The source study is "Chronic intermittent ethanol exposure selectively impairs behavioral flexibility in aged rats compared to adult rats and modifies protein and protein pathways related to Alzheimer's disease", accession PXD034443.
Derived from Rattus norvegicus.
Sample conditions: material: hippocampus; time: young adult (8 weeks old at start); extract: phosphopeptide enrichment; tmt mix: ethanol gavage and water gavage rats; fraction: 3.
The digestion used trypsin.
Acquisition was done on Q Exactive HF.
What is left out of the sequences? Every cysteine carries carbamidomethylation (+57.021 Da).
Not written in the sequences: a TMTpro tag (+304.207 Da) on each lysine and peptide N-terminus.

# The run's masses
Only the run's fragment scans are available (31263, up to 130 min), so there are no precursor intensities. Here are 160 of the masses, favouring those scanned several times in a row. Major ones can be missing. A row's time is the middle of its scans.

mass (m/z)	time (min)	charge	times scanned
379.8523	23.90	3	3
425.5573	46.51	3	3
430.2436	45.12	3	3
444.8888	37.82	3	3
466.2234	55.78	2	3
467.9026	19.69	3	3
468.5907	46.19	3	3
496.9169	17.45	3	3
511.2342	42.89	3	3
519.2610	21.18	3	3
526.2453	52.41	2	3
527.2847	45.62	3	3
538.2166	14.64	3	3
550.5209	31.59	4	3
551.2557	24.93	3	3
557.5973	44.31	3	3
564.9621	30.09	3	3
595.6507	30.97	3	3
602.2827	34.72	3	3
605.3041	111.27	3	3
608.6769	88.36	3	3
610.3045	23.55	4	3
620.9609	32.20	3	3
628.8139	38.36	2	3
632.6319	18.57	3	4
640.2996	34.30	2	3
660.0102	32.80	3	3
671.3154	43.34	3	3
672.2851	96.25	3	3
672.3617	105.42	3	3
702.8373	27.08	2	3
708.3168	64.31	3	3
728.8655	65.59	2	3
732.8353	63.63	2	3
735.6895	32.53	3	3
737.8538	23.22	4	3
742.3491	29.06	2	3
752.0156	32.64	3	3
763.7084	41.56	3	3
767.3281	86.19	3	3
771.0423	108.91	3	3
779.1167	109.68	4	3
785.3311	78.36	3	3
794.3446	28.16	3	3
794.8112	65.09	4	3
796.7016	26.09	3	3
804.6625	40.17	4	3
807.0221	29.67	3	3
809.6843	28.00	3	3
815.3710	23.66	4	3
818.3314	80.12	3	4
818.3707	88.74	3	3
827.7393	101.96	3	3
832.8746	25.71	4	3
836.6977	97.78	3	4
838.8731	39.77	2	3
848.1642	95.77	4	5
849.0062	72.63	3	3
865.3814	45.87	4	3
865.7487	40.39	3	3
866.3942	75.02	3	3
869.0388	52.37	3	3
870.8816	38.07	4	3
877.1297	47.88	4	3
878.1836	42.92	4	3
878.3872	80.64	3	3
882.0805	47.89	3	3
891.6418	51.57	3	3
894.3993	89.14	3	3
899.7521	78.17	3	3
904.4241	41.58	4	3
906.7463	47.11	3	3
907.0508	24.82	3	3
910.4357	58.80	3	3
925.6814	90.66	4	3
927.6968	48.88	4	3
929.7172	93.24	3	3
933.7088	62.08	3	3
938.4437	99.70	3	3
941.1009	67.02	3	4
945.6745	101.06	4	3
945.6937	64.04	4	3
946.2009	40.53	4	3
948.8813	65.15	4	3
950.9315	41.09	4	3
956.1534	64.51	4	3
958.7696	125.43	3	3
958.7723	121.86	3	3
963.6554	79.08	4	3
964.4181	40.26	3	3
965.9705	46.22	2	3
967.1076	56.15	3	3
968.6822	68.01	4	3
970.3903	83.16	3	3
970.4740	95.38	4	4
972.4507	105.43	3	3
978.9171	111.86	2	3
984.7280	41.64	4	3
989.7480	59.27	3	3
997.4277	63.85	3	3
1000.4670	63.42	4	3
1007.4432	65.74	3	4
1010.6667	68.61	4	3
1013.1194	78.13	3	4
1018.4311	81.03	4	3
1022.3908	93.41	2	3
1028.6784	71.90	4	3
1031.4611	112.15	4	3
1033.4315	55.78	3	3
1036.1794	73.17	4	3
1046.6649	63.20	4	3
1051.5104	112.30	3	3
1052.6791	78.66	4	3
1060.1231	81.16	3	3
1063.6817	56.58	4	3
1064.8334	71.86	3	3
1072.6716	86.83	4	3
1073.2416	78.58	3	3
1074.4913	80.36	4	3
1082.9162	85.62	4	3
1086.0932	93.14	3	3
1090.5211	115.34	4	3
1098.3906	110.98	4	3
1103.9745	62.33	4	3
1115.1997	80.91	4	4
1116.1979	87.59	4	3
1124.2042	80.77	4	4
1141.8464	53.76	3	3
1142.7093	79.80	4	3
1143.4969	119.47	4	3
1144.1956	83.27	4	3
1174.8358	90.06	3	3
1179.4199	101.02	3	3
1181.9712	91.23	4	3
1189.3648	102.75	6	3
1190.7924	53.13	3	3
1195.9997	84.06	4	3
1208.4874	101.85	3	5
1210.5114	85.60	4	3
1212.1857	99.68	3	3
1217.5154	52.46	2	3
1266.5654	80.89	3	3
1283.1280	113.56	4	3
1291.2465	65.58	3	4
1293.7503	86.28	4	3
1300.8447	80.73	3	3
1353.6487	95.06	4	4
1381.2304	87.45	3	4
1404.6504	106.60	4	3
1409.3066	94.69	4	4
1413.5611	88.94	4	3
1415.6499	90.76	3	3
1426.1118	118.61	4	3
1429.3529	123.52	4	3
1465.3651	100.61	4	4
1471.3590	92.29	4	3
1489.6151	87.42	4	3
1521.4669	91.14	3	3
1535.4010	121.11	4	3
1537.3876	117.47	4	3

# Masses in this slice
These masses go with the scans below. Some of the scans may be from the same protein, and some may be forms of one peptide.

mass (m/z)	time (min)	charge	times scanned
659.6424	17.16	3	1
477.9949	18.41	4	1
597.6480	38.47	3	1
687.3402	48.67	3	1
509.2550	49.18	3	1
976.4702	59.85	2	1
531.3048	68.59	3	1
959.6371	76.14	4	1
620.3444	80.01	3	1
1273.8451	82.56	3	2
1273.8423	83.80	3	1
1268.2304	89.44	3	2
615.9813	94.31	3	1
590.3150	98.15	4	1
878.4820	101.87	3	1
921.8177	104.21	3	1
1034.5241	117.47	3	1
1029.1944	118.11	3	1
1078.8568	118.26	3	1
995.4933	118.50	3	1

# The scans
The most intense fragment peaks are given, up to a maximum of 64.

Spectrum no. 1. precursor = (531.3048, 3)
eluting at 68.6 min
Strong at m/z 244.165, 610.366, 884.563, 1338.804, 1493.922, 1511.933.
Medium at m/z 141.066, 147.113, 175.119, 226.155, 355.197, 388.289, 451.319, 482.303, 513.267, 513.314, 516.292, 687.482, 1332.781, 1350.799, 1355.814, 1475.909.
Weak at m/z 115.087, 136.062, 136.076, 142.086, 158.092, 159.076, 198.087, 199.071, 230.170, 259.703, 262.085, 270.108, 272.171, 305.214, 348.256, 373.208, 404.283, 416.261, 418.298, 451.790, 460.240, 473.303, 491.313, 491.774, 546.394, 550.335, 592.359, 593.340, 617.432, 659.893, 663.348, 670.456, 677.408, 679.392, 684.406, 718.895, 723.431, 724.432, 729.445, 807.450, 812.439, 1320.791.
What each peak is: {"y1 +R": 175.119, "y4 +LAG": 416.261, "y5 +P": 513.314, "y6 +P": 610.366, "b1 +L": 418.298, "b3 +LR": 687.482, "b5^2 +QS[Phospho]": 491.774, "y1-NH3": 158.092, "y6-NH3": 593.340, "y7-H3PO4": 679.392, "y8-H3PO4": 807.450, "b3-NH3": 670.456, "b5-H3PO4": 884.563, "b6-H3PO4^2": 491.313, "intact tag": 305.214}
Candidates, best first: {"LLRQS[Phospho]PPLAGR": 0.99}
Source protein: Palmitoyltransferase ZDHHC5 (Zdhhc5, Q2THW7)

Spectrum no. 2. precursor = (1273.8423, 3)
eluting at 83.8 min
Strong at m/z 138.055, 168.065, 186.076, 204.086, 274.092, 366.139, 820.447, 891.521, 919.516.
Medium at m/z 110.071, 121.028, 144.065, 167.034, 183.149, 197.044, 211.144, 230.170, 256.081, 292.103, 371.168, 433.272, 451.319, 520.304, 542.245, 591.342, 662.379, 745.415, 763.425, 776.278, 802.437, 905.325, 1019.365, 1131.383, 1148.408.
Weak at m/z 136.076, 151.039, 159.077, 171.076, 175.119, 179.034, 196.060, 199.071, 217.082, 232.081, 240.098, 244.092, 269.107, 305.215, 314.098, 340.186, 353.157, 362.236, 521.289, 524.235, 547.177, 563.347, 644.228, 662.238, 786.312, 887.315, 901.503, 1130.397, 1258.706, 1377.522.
What each peak is: {"y3 +HTN": 371.168, "y5 +CM": 662.238, "y6 +N": 776.278, "y7 +E": 905.325, "y8 +N": 1019.365, "y9 +E": 1148.408, "b1 +G": 362.236, "b2 +A": 433.272, "b3 +S": 520.304, "b4 +A": 591.342, "b5 +A": 662.379, "b6 +T": 763.425, "b7 +G": 820.447, "b8 +V": 919.516, "b11 +PLE": 1258.706, "y2-NH3": 217.082, "y3-H2O": 353.157, "y5-H2O": 644.228, "y7-H2O": 887.315, "y9-H2O": 1130.397, "y9-NH3": 1131.383, "b6-H2O": 745.415, "b7-H2O": 802.437, "b8-H2O": 901.503, "a4": 563.347, "a8": 891.521, "int AS": 159.077, "int PL-CO": 183.149, "int PL": 211.144, "int EN": 244.092, "int MH": 269.107, "int PLE": 340.186, "immonium H": 110.071, "intact tag": 305.215}
Candidates, best first: {"GASAATGVPLES[Phospho]DEDSNDNDNDLENENCMHTN": 0.80, "GASAATGVPLESDEDS[Phospho]NDNDNDLENENCMHTN": 0.05}
The doubt is over which residue is modified.
Source protein: Ubiquitin carboxyl-terminal hydrolase 15 (Usp15, Q9R085)

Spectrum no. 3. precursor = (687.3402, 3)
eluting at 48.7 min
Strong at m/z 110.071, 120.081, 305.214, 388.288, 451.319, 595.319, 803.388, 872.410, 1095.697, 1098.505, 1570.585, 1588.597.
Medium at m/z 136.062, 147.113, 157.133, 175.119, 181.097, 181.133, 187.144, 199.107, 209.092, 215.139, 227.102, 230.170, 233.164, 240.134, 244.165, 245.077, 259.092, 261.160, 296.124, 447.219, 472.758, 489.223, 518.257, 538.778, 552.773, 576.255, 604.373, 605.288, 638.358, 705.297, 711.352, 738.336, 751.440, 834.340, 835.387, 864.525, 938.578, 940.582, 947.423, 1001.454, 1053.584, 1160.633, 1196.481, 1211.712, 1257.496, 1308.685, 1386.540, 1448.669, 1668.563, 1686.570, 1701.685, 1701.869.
What each peak is: none made
Candidates, best first: none found

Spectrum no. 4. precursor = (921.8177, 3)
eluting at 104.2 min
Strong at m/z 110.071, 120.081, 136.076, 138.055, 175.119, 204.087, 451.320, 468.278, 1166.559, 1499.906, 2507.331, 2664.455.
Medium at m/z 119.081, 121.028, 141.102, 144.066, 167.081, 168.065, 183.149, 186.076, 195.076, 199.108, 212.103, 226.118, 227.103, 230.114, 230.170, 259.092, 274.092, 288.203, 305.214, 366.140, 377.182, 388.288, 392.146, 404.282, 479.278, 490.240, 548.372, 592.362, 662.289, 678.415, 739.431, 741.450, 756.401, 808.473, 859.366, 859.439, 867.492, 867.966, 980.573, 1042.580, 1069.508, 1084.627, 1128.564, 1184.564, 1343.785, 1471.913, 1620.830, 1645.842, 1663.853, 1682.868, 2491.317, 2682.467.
What each peak is: {"y1 +R": 175.119, "y3 +WE": 490.240, "y5 +GD": 662.289, "b2 +SS": 479.278, "b3 +I": 592.362, "b4 +F": 739.431, "b5 +Q": 867.492, "b6 +I": 980.573, "b8 +SK": 1499.906, "y7-H3PO4": 859.366, "y9-H3PO4": 1069.508, "y10-H3PO4": 1166.559, "b8-H2O^2": 741.450, "b13-H2O^2": 1042.580, "a8": 1471.913, "immonium F": 120.081, "intact tag": 305.214}
Candidates, best first: {"SSIFQISKPPLQS[Phospho]GDWER": 0.95}
Source protein: Regulator of G-protein signaling 7-binding protein (Rgs7bp, Q5FVH8)

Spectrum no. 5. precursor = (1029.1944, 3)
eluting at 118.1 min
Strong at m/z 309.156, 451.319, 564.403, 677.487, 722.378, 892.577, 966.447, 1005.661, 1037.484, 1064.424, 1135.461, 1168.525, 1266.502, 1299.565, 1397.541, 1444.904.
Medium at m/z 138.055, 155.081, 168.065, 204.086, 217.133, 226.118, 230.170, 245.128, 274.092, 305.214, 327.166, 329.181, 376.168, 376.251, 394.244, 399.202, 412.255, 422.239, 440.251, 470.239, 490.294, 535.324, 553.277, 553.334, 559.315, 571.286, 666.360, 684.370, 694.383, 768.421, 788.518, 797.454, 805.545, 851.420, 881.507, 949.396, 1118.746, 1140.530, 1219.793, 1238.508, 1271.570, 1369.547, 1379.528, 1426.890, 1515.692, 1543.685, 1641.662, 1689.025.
What each peak is: {"y1 +K": 451.319, "y2 +L": 564.403, "y3 +L": 677.487, "y4 +Q": 805.545, "y5 +S": 892.577, "y6 +I": 1005.661, "y7 +I": 1118.746, "y8 +T": 1219.793, "y11 +PGA": 1444.904, "y13 +PF": 1689.025, "b1 +A": 376.251, "b2 +N": 490.294, "b5 +S[Phospho]YE": 949.396, "b6 +D": 1064.424, "b7 +A": 1135.461, "b8 +M": 1266.502, "b9 +M": 1397.541, "b11 +PF": 1641.662, "y4-NH3": 788.518, "y11-H2O": 1426.890, "b3-H3PO4": 559.315, "b4-H3PO4": 722.378, "b5-H3PO4": 851.420, "b6-H3PO4": 966.447, "b7-H3PO4": 1037.484, "b8-H3PO4": 1168.525, "b9-H3PO4": 1299.565, "b9-H2O": 1379.528, "b11-H3PO4": 1543.685, "a8": 1238.508, "a9": 1369.547, "int PG": 155.081, "int PF-CO": 217.133, "int PGA": 226.118, "int PF": 245.128, "int PGAT": 327.166, "int ISQ": 329.181, "int MPF": 376.168, "int PFPG": 399.202, "int PGATI": 440.251, "int PFPGA": 470.239, "int PGATII": 553.334, "int PFPGAT": 571.286, "intact tag": 305.214}
Candidates, best first: {"ANS[Phospho]YEDAMMPFPGATIISQLLK": 0.99}
Source protein: Prospero-related homeobox 1 (Predicted) (Prox1, A6JGW7)

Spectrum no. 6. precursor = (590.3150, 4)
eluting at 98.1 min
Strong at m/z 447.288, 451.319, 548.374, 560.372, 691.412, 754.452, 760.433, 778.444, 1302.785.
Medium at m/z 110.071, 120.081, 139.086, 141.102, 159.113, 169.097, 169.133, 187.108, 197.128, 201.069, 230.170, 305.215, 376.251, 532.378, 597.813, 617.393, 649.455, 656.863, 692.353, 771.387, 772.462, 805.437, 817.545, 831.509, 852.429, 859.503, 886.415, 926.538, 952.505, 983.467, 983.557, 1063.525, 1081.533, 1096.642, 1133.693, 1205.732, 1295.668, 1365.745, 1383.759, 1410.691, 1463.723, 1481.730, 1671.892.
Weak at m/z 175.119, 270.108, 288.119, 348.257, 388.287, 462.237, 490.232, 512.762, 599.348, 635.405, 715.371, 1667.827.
What each peak is: {"y1 +K": 451.319, "y2 +P": 548.374, "y3 +S[Phospho]": 715.371, "y4 +H": 852.429, "y5^2 +A": 462.237, "y6^2 +T": 512.762, "y7 +G": 1081.533, "y8^2 +L": 597.813, "y9 +T": 1295.668, "y10 +D": 1410.691, "y11 +A": 1481.730, "y13 +SV": 1667.827, "b1 +A": 376.251, "b2 +A": 447.288, "b3 +L": 560.372, "b4 +M": 691.412, "b5 +S": 778.444, "y3-H3PO4": 617.393, "y4-H3PO4": 754.452, "y6-H3PO4": 926.538, "y7-H3PO4": 983.557, "y7-H2O": 1063.525, "y8-H3PO4": 1096.642, "y9-H3PO4^2": 599.348, "y10-H3PO4^2": 656.863, "y11-H3PO4": 1383.759, "y11-H2O": 1463.723, "b5-H2O": 760.433, "b6-H2O": 859.503, "a1": 348.257, "a3": 532.378, "int SV-CO": 159.113, "int SV-H2O": 169.097, "int SV": 187.108, "int ADT-H2O": 270.108, "int ADT": 288.119, "immonium H": 110.071, "intact tag": 305.215}
Candidates, best first: {"AALMSVADTLGTAHS[Phospho]PK": 0.99}
Source protein: Probable E3 ubiquitin-protein ligase IRF2BPL (Irf2bpl, Q5EIC4)

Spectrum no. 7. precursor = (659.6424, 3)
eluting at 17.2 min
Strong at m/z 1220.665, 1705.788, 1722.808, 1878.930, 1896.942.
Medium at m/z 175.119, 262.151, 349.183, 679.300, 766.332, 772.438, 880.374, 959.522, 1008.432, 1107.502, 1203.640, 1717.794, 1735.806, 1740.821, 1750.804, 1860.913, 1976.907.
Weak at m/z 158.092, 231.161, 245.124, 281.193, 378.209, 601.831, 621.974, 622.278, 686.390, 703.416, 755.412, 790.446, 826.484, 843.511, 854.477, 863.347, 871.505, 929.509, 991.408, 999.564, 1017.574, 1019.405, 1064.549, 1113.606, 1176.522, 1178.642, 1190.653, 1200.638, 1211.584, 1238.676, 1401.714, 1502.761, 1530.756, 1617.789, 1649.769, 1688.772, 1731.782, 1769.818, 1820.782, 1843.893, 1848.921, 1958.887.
What each peak is: {"y1 +R": 175.119, "y2 +S": 262.151, "y3 +S": 349.183, "y6 +GSE": 622.278, "y7 +G": 679.300, "y8 +S": 766.332, "y9 +N": 880.374, "y10 +Q": 1008.432, "y11 +V": 1107.502, "b1^2 +R": 231.161, "b3 +QN": 703.416, "b7": 1211.584, "y1-NH3": 158.092, "y2-NH3": 245.124, "y9-NH3": 863.347, "y10-NH3": 991.408, "y12-H3PO4": 1176.522, "b3-NH3": 686.390, "b4-H3PO4": 772.438, "b5-H3PO4": 871.505, "b6-H3PO4": 999.564, "b7-H3PO4": 1113.606, "b8-H3PO4": 1200.638, "b11-H3PO4": 1401.714, "b12-H3PO4": 1530.756, "b13-H3PO4": 1617.789, "precursor": 1976.907}
Candidates, best first: {"RQNS[Phospho]VQNSGGSESSR": 0.99}
Source protein: N-acyl-phosphatidylethanolamine-hydrolyzing phospholipase D (Napepld, Q769K2)

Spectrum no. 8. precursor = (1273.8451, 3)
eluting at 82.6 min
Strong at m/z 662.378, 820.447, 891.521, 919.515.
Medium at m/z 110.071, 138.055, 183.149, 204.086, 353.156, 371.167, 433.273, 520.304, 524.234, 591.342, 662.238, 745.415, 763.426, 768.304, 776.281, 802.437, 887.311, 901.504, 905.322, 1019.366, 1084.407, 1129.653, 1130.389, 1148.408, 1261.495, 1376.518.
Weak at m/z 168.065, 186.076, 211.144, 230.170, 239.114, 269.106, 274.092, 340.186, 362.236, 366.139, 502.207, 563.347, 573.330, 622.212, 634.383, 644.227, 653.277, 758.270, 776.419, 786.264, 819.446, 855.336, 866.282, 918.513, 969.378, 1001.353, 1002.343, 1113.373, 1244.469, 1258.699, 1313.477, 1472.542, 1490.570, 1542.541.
What each peak is: {"y3 +HTN": 371.167, "y4 +M": 502.207, "y5 +C": 662.238, "y6 +N": 776.281, "y7 +E": 905.322, "y8 +N": 1019.366, "y9 +E": 1148.408, "y10 +L": 1261.495, "y11 +D": 1376.518, "y12 +N": 1490.570, "b1 +G": 362.236, "b2 +A": 433.273, "b3 +S": 520.304, "b4 +A": 591.342, "b5 +A": 662.378, "b6 +T": 763.426, "b7 +G": 820.447, "b8 +V": 919.515, "b10 +PL": 1129.653, "b11 +E": 1258.699, "y3-H2O": 353.156, "y5-H2O": 644.227, "y6-H2O": 758.270, "y7-H2O": 887.311, "y8-H2O": 1001.353, "y8-NH3": 1002.343, "y9-H2O": 1130.389, "y10-NH3": 1244.469, "y12-H2O": 1472.542, "b4-H2O": 573.330, "b6-H2O": 745.415, "b7-H2O": 802.437, "b8-H2O": 901.504, "a4": 563.347, "a5": 634.383, "a8": 891.521, "int PL-CO": 183.149, "int PL": 211.144, "int HT": 239.114, "int MH": 269.106, "int PLE": 340.186, "int PLES[Phospho]D": 622.212, "immonium H": 110.071}
Candidates, best first: {"GASAATGVPLES[Phospho]DEDSNDNDNDLENENCMHTN": 0.55, "GASAATGVPLESDEDS[Phospho]NDNDNDLENENCMHTN": 0.45}
The doubt is over which residue is modified.
Source protein: Ubiquitin carboxyl-terminal hydrolase 15 (Usp15, Q9R085)

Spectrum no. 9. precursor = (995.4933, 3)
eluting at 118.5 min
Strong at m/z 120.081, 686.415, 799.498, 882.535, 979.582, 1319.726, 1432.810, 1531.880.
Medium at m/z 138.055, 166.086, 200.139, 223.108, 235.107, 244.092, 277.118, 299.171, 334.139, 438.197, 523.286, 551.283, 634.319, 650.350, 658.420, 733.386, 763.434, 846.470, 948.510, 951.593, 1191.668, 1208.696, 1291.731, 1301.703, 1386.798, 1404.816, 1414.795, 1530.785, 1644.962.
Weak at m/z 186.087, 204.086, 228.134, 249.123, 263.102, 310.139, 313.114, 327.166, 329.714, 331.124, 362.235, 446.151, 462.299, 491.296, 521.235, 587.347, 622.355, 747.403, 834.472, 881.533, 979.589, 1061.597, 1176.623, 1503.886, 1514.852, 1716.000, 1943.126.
What each peak is: {"y1 +F": 166.086, "y2 +G": 223.108, "b1 +G": 362.235, "b3 +QP": 587.347, "b4 +V": 686.415, "b5 +L": 799.498, "b11": 1530.785, "y3-H2O": 334.139, "b6-H3PO4": 882.535, "b7-H3PO4": 979.589, "b9-H3PO4": 1191.668, "b10-H3PO4": 1319.726, "b11-H3PO4": 1432.810, "b12-H3PO4": 1531.880, "b13-H3PO4": 1644.962, "b14-H3PO4": 1716.000, "b16-H3PO4": 1943.126, "a2": 462.299, "a4": 658.420, "int AN": 186.087, "int NI-CO": 200.139, "int NI": 228.134, "int DF-CO": 235.107, "int DQ": 244.092, "int FE-CO": 249.123, "int DF": 263.102, "int FE": 277.118, "int IAN": 299.171, "int PPD": 310.139, "int DQS-H2O": 313.114, "int DQS": 331.124, "int PPDQ": 438.197, "int DQSD": 446.151, "int PPDQL": 551.283, "int PPDQLV": 650.350, "immonium F": 120.081}
Candidates, best first: {"GQPVLT[Phospho]PPDQLVIANIDQSDFEGF": 0.99}
Source protein: Protein kinase C alpha type (Prkca, P05696)

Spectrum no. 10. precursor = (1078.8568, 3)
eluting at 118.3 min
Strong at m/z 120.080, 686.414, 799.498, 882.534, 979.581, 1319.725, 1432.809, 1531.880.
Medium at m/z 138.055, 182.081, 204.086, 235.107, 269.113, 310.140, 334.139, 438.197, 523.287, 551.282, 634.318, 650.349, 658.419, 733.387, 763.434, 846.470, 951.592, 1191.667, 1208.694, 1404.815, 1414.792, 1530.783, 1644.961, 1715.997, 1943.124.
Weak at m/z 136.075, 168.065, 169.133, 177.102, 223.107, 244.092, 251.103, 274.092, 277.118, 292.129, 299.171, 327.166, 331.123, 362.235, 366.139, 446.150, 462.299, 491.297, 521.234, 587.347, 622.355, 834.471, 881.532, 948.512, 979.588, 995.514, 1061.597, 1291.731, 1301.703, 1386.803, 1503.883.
Compared with scan 9, the neutral mass is about 250.09 Da heavier. Recurring here: that scan's b1, b3, b4, b5 and b11.
What each peak is: {"y1 +Y": 182.081, "y2 +S": 269.113, "b1 +G": 362.235, "b3 +QP": 587.347, "b4 +V": 686.414, "b5 +L": 799.498, "b11": 1530.783, "y2-H2O": 251.103, "b6-H3PO4": 882.534, "b7-H3PO4": 979.588, "b9-H3PO4": 1191.667, "b10-H3PO4": 1319.725, "b11-H3PO4": 1432.809, "b12-H3PO4": 1531.880, "b13-H3PO4": 1644.961, "b14-H3PO4": 1715.997, "b16-H3PO4": 1943.124, "a2": 462.299, "a4": 658.419, "int FS": 235.107, "int DQ": 244.092, "int FE": 277.118, "int GFS": 292.129, "int IAN": 299.171, "int PPD": 310.140, "int DQS": 331.123, "int FEG": 334.139, "int PPDQ": 438.197, "int DQSD": 446.150, "int PPDQL": 551.282, "int PPDQLV": 650.349, "immonium F": 120.080, "immonium Y": 136.075}
Candidates, best first: {"GQPVLT[Phospho]PPDQLVIANIDQSDFEGFSY": 0.99}
Source protein: Protein kinase C alpha type (Prkca, P05696)

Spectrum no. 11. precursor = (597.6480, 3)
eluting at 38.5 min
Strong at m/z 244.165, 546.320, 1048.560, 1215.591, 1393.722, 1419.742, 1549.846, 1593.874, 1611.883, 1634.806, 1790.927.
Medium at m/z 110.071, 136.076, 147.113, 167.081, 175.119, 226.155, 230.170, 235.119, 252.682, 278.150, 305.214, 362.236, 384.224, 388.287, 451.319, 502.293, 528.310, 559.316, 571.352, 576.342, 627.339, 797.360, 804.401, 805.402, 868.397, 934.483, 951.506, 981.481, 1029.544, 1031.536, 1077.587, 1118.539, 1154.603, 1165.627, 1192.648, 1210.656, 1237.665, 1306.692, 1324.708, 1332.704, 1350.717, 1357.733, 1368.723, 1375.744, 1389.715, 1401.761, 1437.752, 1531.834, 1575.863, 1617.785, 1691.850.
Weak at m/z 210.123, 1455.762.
What each peak is: {"y1 +R": 175.119, "y6": 797.360, "y7 +A": 868.397, "y8 +L": 981.481, "y9 +H": 1118.539, "y10 +P": 1215.591, "b2 +RD": 576.342, "b7": 1154.603, "b8^2 +V": 627.339, "b9 +A": 1324.708, "b2-NH3": 559.316, "b9-H2O": 1306.692, "precursor": 1790.927, "immonium H": 110.071, "immonium Y": 136.076, "intact tag": 305.214}
Candidates, best first: {"RDPHLACVAYER": 0.99}
Source protein: Clathrin heavy chain 1 (Cltc, P11442)

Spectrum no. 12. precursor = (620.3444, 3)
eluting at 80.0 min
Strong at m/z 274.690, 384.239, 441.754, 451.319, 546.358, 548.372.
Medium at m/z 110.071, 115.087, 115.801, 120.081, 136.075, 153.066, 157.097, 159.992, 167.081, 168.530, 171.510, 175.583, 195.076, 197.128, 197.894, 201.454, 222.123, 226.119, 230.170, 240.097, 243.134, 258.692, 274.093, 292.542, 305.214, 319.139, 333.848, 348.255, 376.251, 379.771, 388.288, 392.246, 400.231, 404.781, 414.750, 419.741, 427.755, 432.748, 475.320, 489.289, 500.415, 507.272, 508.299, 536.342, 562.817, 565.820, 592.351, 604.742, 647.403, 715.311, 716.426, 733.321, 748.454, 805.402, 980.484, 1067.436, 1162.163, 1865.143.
What each peak is: {"y1 +K": 451.319, "y2 +P": 548.372, "y2^2": 274.690, "y4 +EA": 748.454, "b1 +A": 376.251, "b2 +V": 475.320, "b3 +A": 546.358, "b4 +T": 647.403, "b5-H3PO4": 716.426, "b7-H2O": 980.484, "a1": 348.255, "int LE": 243.134, "intact tag": 305.214}
Candidates, best first: {"AVATS[Phospho]PSLEAPK": 0.95}
Source protein: G protein regulated inducer of neurite outgrowth 2 (Gprin2, D3ZH78)

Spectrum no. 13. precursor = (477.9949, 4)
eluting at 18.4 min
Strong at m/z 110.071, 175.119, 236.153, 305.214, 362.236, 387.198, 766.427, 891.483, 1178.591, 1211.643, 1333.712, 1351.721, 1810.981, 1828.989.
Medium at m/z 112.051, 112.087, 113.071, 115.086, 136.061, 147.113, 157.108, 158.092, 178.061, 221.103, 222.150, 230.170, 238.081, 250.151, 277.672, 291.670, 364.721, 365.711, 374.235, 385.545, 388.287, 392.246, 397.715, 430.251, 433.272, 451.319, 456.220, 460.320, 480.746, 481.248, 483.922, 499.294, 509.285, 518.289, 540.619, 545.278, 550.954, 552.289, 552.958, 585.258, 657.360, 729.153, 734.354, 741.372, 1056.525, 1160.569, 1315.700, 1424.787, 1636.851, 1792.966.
What each peak is: {"y1 +R": 175.119, "y3 +PD": 387.198, "b1 +G": 362.236, "b2 +H": 499.294, "b2^2": 250.151, "b4 +TG": 657.360, "b5^2 +H": 397.715, "y1-H2O": 157.108, "y1-NH3": 158.092, "y4-H3PO4": 456.220, "y5-H3PO4": 585.258, "y6-H3PO4^2": 509.285, "y8-H3PO4": 1211.643, "b3-H2O^2": 291.670, "b8-H3PO4": 1424.787, "immonium H": 110.071, "immonium R-NH3": 112.087, "intact tag": 305.214}
Candidates, best first: {"GHTGHKES[Phospho]PDR": 0.99}
Source protein: Sorting nexin 29 (Tnfrsf17, D3ZKQ8)

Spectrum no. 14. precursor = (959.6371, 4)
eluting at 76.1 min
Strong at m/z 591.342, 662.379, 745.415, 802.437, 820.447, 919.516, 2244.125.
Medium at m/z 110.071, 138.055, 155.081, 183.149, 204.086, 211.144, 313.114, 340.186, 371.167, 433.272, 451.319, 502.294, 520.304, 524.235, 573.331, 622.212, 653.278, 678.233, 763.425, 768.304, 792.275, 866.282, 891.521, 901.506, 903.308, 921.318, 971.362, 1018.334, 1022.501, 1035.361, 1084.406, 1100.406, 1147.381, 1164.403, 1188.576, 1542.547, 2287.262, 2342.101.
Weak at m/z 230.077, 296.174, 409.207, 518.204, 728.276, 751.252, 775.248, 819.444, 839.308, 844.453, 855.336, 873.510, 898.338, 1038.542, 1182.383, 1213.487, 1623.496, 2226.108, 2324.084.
What each peak is: {"y3 +HTN": 371.167, "y4 +M[Oxidation]": 518.204, "y5 +C": 678.233, "y6 +N": 792.275, "y7 +E": 921.318, "y8 +N": 1035.361, "y9 +E": 1164.403, "b2 +GA": 433.272, "b3 +S": 520.304, "b4 +A": 591.342, "b5 +A": 662.379, "b6 +T": 763.425, "b7 +G": 820.447, "b8 +V": 919.516, "y6-CH4SO": 728.276, "y6-NH3": 775.248, "y7-H2O": 903.308, "y8-CH4SO": 971.362, "y8-NH3": 1018.334, "y9-CH4SO": 1100.406, "y9-NH3": 1147.381, "y10-CH4SO": 1213.487, "b3-H2O": 502.294, "b4-H2O": 573.331, "b6-H2O": 745.415, "b7-H2O": 802.437, "b8-H2O": 901.506, "a8": 891.521, "int PL-CO": 183.149, "int PL": 211.144, "int ND": 230.077, "int PLE": 340.186, "int PLES[Phospho]D": 622.212, "int PLES[Phospho]DE": 751.252, "immonium H": 110.071}
Candidates, best first: {"GASAATGVPLES[Phospho]DEDSNDNDNDLENENCM[Oxidation]HTN": 0.50, "GASAATGVPLESDEDS[Phospho]NDNDNDLENENCM[Oxidation]HTN": 0.35}
The doubt is over which residue is modified.
Source protein: Ubiquitin carboxyl-terminal hydrolase 15 (Usp15, Q9R085)

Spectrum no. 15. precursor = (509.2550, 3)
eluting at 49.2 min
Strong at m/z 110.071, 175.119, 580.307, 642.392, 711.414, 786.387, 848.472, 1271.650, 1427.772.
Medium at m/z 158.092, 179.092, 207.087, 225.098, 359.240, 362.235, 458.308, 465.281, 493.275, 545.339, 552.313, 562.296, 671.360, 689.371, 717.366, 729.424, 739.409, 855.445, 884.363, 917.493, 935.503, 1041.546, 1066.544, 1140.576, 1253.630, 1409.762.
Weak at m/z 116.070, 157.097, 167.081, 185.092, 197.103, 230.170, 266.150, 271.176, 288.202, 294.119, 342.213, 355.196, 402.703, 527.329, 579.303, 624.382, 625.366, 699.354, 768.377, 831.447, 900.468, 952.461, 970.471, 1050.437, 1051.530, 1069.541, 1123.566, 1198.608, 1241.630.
What each peak is: {"y1 +R": 175.119, "y2 +L": 288.202, "y3 +A": 359.240, "y4 +V": 458.308, "y5 +S": 545.339, "y6 +P": 642.392, "b1 +G": 362.235, "b2 +M": 493.275, "b3 +S": 580.307, "b4 +H": 717.366, "b5 +S[Phospho]": 884.363, "y1-NH3": 158.092, "y2-NH3": 271.176, "y3-NH3": 342.213, "y5-H2O": 527.329, "y6-H2O": 624.382, "y6-NH3": 625.366, "y7-H3PO4": 711.414, "y8-H3PO4": 848.472, "y9-H3PO4": 935.503, "y10-H3PO4": 1066.544, "b3-H2O": 562.296, "b4-H2O": 699.354, "b5-H3PO4": 786.387, "b7-H3PO4": 970.471, "b7-H2O": 1050.437, "b8-H3PO4": 1069.541, "b9-H3PO4": 1140.576, "a2": 465.281, "a3": 552.313, "a4": 689.371, "int PS-CO": 157.097, "int PS-H2O": 167.081, "int PS": 185.092, "int SH-CO": 197.103, "int SH-H2O": 207.087, "int SH": 225.098, "int PSVA": 355.196, "immonium H": 110.071}
Candidates, best first: {"GMSHS[Phospho]PSVALR": 0.99}
Source protein: Prospero-related homeobox 1 (Predicted) (Prox1, A6JGW7)

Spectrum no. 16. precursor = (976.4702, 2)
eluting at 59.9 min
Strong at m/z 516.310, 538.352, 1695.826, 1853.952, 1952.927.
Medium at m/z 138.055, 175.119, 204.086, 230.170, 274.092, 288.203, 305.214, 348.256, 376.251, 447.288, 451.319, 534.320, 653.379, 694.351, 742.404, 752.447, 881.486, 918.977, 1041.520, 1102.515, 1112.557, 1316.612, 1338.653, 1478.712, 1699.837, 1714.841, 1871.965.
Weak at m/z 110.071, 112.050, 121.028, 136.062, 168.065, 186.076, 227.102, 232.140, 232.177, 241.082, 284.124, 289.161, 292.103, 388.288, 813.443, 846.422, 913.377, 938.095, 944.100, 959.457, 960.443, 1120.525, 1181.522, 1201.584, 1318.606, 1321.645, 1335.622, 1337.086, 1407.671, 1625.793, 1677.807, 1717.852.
What each peak is: {"y1 +K": 451.319, "y2 +S": 538.352, "y3 +D": 653.379, "y4 +V": 752.447, "y5 +E": 881.486, "y6 +C": 1041.520, "y7 +A": 1112.557, "y9 +PE": 1338.653, "b1 +A": 376.251, "b2 +A": 447.288, "y10-H3PO4": 1407.671, "y11-H3PO4": 1478.712, "b3-H3PO4": 516.310, "b5-H3PO4": 742.404, "b6-H3PO4": 813.443, "b8-H3PO4": 1102.515, "b9-H3PO4": 1201.584, "b10-H3PO4": 1316.612, "a1": 348.256, "intact tag": 305.214}
Candidates, best first: {"AAS[Phospho]PEACEVDSK": 0.99}
Source protein: ATP-dependent DNA helicase Q1 (Recql, Q6AYJ1)

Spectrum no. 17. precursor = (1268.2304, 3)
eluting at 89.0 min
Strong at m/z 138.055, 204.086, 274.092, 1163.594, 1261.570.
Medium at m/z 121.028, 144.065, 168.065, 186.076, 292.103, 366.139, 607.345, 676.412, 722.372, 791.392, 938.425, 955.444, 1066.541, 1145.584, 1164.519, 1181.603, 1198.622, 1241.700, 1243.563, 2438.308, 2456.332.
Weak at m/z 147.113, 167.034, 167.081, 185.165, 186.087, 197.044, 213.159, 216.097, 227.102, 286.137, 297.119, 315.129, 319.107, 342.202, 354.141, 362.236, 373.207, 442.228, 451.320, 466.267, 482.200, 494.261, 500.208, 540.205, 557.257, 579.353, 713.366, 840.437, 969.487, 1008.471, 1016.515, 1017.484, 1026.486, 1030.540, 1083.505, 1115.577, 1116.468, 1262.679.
What each peak is: none made
Candidates, best first: no reliable match

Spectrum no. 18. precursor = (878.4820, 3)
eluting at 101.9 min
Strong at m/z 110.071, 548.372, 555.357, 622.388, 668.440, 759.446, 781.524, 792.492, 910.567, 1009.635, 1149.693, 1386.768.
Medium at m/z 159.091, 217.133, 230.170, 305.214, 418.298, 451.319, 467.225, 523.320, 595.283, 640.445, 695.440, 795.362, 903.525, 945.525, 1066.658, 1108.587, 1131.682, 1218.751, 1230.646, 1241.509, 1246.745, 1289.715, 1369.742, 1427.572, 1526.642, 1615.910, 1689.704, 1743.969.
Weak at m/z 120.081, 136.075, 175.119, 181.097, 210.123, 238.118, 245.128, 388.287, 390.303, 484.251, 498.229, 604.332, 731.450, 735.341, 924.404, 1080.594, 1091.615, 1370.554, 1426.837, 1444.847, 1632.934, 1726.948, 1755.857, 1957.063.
What each peak is: {"y1 +K": 451.319, "y2 +P": 548.372, "y3 +F": 695.440, "y4 +P": 792.492, "y7 +GNQ": 1091.615, "y9 +PT": 1289.715, "y10 +P": 1386.768, "b1 +L": 418.298, "b2 +H": 555.357, "b3 +I": 668.440, "b4 +I": 781.524, "b5 +E": 910.567, "b6 +V": 1009.635, "b7 +G": 1066.658, "y5-NH3": 903.525, "y10-NH3": 1369.742, "b8-H3PO4": 1149.693, "b9-H3PO4": 1246.745, "b11-H3PO4": 1444.847, "b13-H3PO4": 1615.910, "b14-H3PO4": 1743.969, "a1": 390.303, "a3": 640.445, "int PF-CO": 217.133, "int PF": 245.128, "int PPTGN": 467.225, "int PTGNQ": 498.229, "int PPTGNQ": 595.283, "immonium H": 110.071, "immonium F": 120.081, "intact tag": 305.214}
Candidates, best first: {"LHIIEVGT[Phospho]PPTGNQPFPK": 0.99}
Source protein: Clathrin heavy chain 1 (Cltc, P11442)
Probably mixed in: AFVHWYVGEGMEEGEFSEAR, 3+, precursor 878.75. Ions: y1 175.119, b2 523.320, b3 622.388, b4 759.446, y7 795.362, y8 924.404, b5 945.525, b6 1108.587, y11 1241.509, y12 1370.554, y13 1427.572, y14 1526.642, y15 1689.704

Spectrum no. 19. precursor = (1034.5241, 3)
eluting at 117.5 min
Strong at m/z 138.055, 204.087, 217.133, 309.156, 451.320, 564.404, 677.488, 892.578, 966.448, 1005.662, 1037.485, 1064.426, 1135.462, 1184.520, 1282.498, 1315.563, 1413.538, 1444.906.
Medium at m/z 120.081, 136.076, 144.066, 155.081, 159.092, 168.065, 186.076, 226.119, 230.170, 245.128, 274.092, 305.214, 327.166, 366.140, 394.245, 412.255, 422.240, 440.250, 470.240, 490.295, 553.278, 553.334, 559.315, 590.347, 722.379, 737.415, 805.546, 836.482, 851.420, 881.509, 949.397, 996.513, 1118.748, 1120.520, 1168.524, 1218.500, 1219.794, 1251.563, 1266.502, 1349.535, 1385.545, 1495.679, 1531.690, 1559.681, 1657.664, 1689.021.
Relative to scan 5, the neutral mass is about 15.99 Da heavier. Recurring here: that scan's y3, y4, y5, y6, y7, y8, y11 and y13. Shifted by that mass: that scan's b8 to 1282.498, b9 to 1413.538, b11 to 1657.664.
What each peak is: {"y1 +K": 451.320, "y2 +L": 564.404, "y3 +L": 677.488, "y4 +Q": 805.546, "y5 +S": 892.578, "y6 +I": 1005.662, "y7 +I": 1118.748, "y8 +T": 1219.794, "y11 +PGA": 1444.906, "y13 +PF": 1689.021, "b2 +AN": 490.295, "b5 +S[Phospho]YE": 949.397, "b6 +D": 1064.426, "b7 +A": 1135.462, "b8 +M[Oxidation]": 1282.498, "b9 +M": 1413.538, "b11 +PF": 1657.664, "b3-H3PO4": 559.315, "b4-H3PO4": 722.379, "b5-H3PO4": 851.420, "b6-H3PO4": 966.448, "b7-H3PO4": 1037.485, "b8-H3PO4": 1184.520, "b8-CH4SO": 1218.500, "b9-H3PO4": 1315.563, "b9-CH4SO": 1349.535, "b11-H3PO4": 1559.681, "a9": 1385.545, "int PG": 155.081, "int PF-CO": 217.133, "int PGA": 226.119, "int PF": 245.128, "int PGAT": 327.166, "int PGATI": 440.250, "int PFPGA": 470.240, "int PGATII": 553.334, "immonium F": 120.081, "immonium Y": 136.076, "intact tag": 305.214}
Candidates, best first: {"ANS[Phospho]YEDAM[Oxidation]MPFPGATIISQLLK": 0.80, "ANS[Phospho]YEDAMM[Oxidation]PFPGATIISQLLK": 0.20}
The doubt is over which residue is modified.
Source protein: Prospero-related homeobox 1 (Predicted) (Prox1, A6JGW7)

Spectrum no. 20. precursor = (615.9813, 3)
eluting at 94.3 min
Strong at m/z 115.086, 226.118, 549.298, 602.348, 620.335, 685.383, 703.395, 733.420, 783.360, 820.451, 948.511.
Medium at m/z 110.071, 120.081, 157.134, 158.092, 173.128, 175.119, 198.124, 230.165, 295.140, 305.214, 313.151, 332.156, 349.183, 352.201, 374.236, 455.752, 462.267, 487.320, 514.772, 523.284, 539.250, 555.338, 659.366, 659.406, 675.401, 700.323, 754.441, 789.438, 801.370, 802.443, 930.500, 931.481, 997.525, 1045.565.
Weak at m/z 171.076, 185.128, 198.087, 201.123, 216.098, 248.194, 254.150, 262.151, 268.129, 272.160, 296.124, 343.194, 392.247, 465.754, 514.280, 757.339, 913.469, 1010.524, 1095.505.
What each peak is: {"y1 +R": 175.119, "y2 +S": 262.151, "y3 +S": 349.183, "y4 +L": 462.267, "y5 +S": 549.298, "y6 +A": 620.335, "y7 +L": 733.420, "y8 +S": 820.451, "y9 +Q": 948.511, "y10 +P": 1045.565, "y10^2": 523.284, "b3 +S[Phospho]LD": 700.323, "b4 +T": 801.370, "y1-NH3": 158.092, "y3-NH3": 332.156, "y8-H2O": 802.443, "y9-H2O": 930.500, "y9-NH3": 931.481, "y9-H2O^2": 465.754, "y10-H2O^2": 514.280, "y10-NH3^2": 514.772, "b2-H3PO4": 487.320, "b3-H3PO4": 602.348, "b4-H3PO4": 703.395, "b4-H2O": 783.360, "b7-H2O": 1095.505, "int LA-CO": 157.134, "int SL-CO": 173.128, "int LA": 185.128, "int QS-H2O": 198.087, "int PQ-CO": 198.124, "int SL": 201.123, "int QS": 216.098, "int PQ": 226.118, "int SLA-H2O": 254.150, "int SLA": 272.160, "int PQS-H2O": 295.140, "int PQS": 313.151, "intact tag": 305.214}
Candidates, best first: {"S[Phospho]LDTPQSLASLSSR": 0.99}
Source protein: WWC family member 3 (Wwc3, M0R8P6)

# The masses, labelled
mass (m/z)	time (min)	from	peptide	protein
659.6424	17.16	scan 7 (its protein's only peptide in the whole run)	RQNS[Phospho]VQNSGGSESSR	Napepld (rests on one peptide)
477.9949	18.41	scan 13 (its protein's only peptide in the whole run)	GHTGHKES[Phospho]PDR	Tnfrsf17 (rests on one peptide)
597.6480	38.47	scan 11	RDPHLACVAYER	Cltc
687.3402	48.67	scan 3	no label	-
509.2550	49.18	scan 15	GMSHS[Phospho]PSVALR	Prox1
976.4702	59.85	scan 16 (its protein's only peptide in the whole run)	AAS[Phospho]PEACEVDSK	Recql (rests on one peptide)
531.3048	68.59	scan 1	LLRQS[Phospho]PPLAGR	Zdhhc5
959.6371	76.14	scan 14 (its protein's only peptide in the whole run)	GASAATGVPLES[Phospho]DEDSNDNDNDLENENCM[Oxidation]HTN (site uncertain)	Usp15 (rests on one peptide)
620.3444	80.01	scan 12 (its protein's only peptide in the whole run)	AVATS[Phospho]PSLEAPK	Gprin2 (rests on one peptide)
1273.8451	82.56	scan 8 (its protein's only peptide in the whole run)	GASAATGVPLES[Phospho]DEDSNDNDNDLENENCMHTN (site uncertain)	Usp15 (rests on one peptide)
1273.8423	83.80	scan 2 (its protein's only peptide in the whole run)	GASAATGVPLES[Phospho]DEDSNDNDNDLENENCMHTN (site uncertain)	Usp15 (rests on one peptide)
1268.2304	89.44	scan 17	no label	-
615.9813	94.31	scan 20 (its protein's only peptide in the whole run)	S[Phospho]LDTPQSLASLSSR	Wwc3 (rests on one peptide)
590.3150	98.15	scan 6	AALMSVADTLGTAHS[Phospho]PK	Irf2bpl
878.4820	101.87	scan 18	LHIIEVGT[Phospho]PPTGNQPFPK	Cltc
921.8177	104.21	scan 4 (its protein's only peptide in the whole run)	SSIFQISKPPLQS[Phospho]GDWER	Rgs7bp (rests on one peptide)
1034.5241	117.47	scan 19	ANS[Phospho]YEDAM[Oxidation]MPFPGATIISQLLK (site uncertain)	Prox1
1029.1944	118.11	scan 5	ANS[Phospho]YEDAMMPFPGATIISQLLK	Prox1
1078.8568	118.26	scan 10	GQPVLT[Phospho]PPDQLVIANIDQSDFEGFSY	Prkca
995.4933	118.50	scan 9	GQPVLT[Phospho]PPDQLVIANIDQSDFEGF	Prkca

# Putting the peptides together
- Scans 5, 15 and 19: 2 peptides of Prospero-related homeobox 1 (Predicted) (Prox1, A6JGW7). These scans cover residues 77-98 and 175-185 of its 583 residues.
- Scans 9 and 10: 2 peptides of Protein kinase C alpha type (Prkca, P05696). These scans cover residues 633-658 of its 672 residues.
- Scans 11 and 18: 2 peptides of Clathrin heavy chain 1 (Cltc, P11442). These scans cover residues 228-245 and 912-923 of its 1675 residues.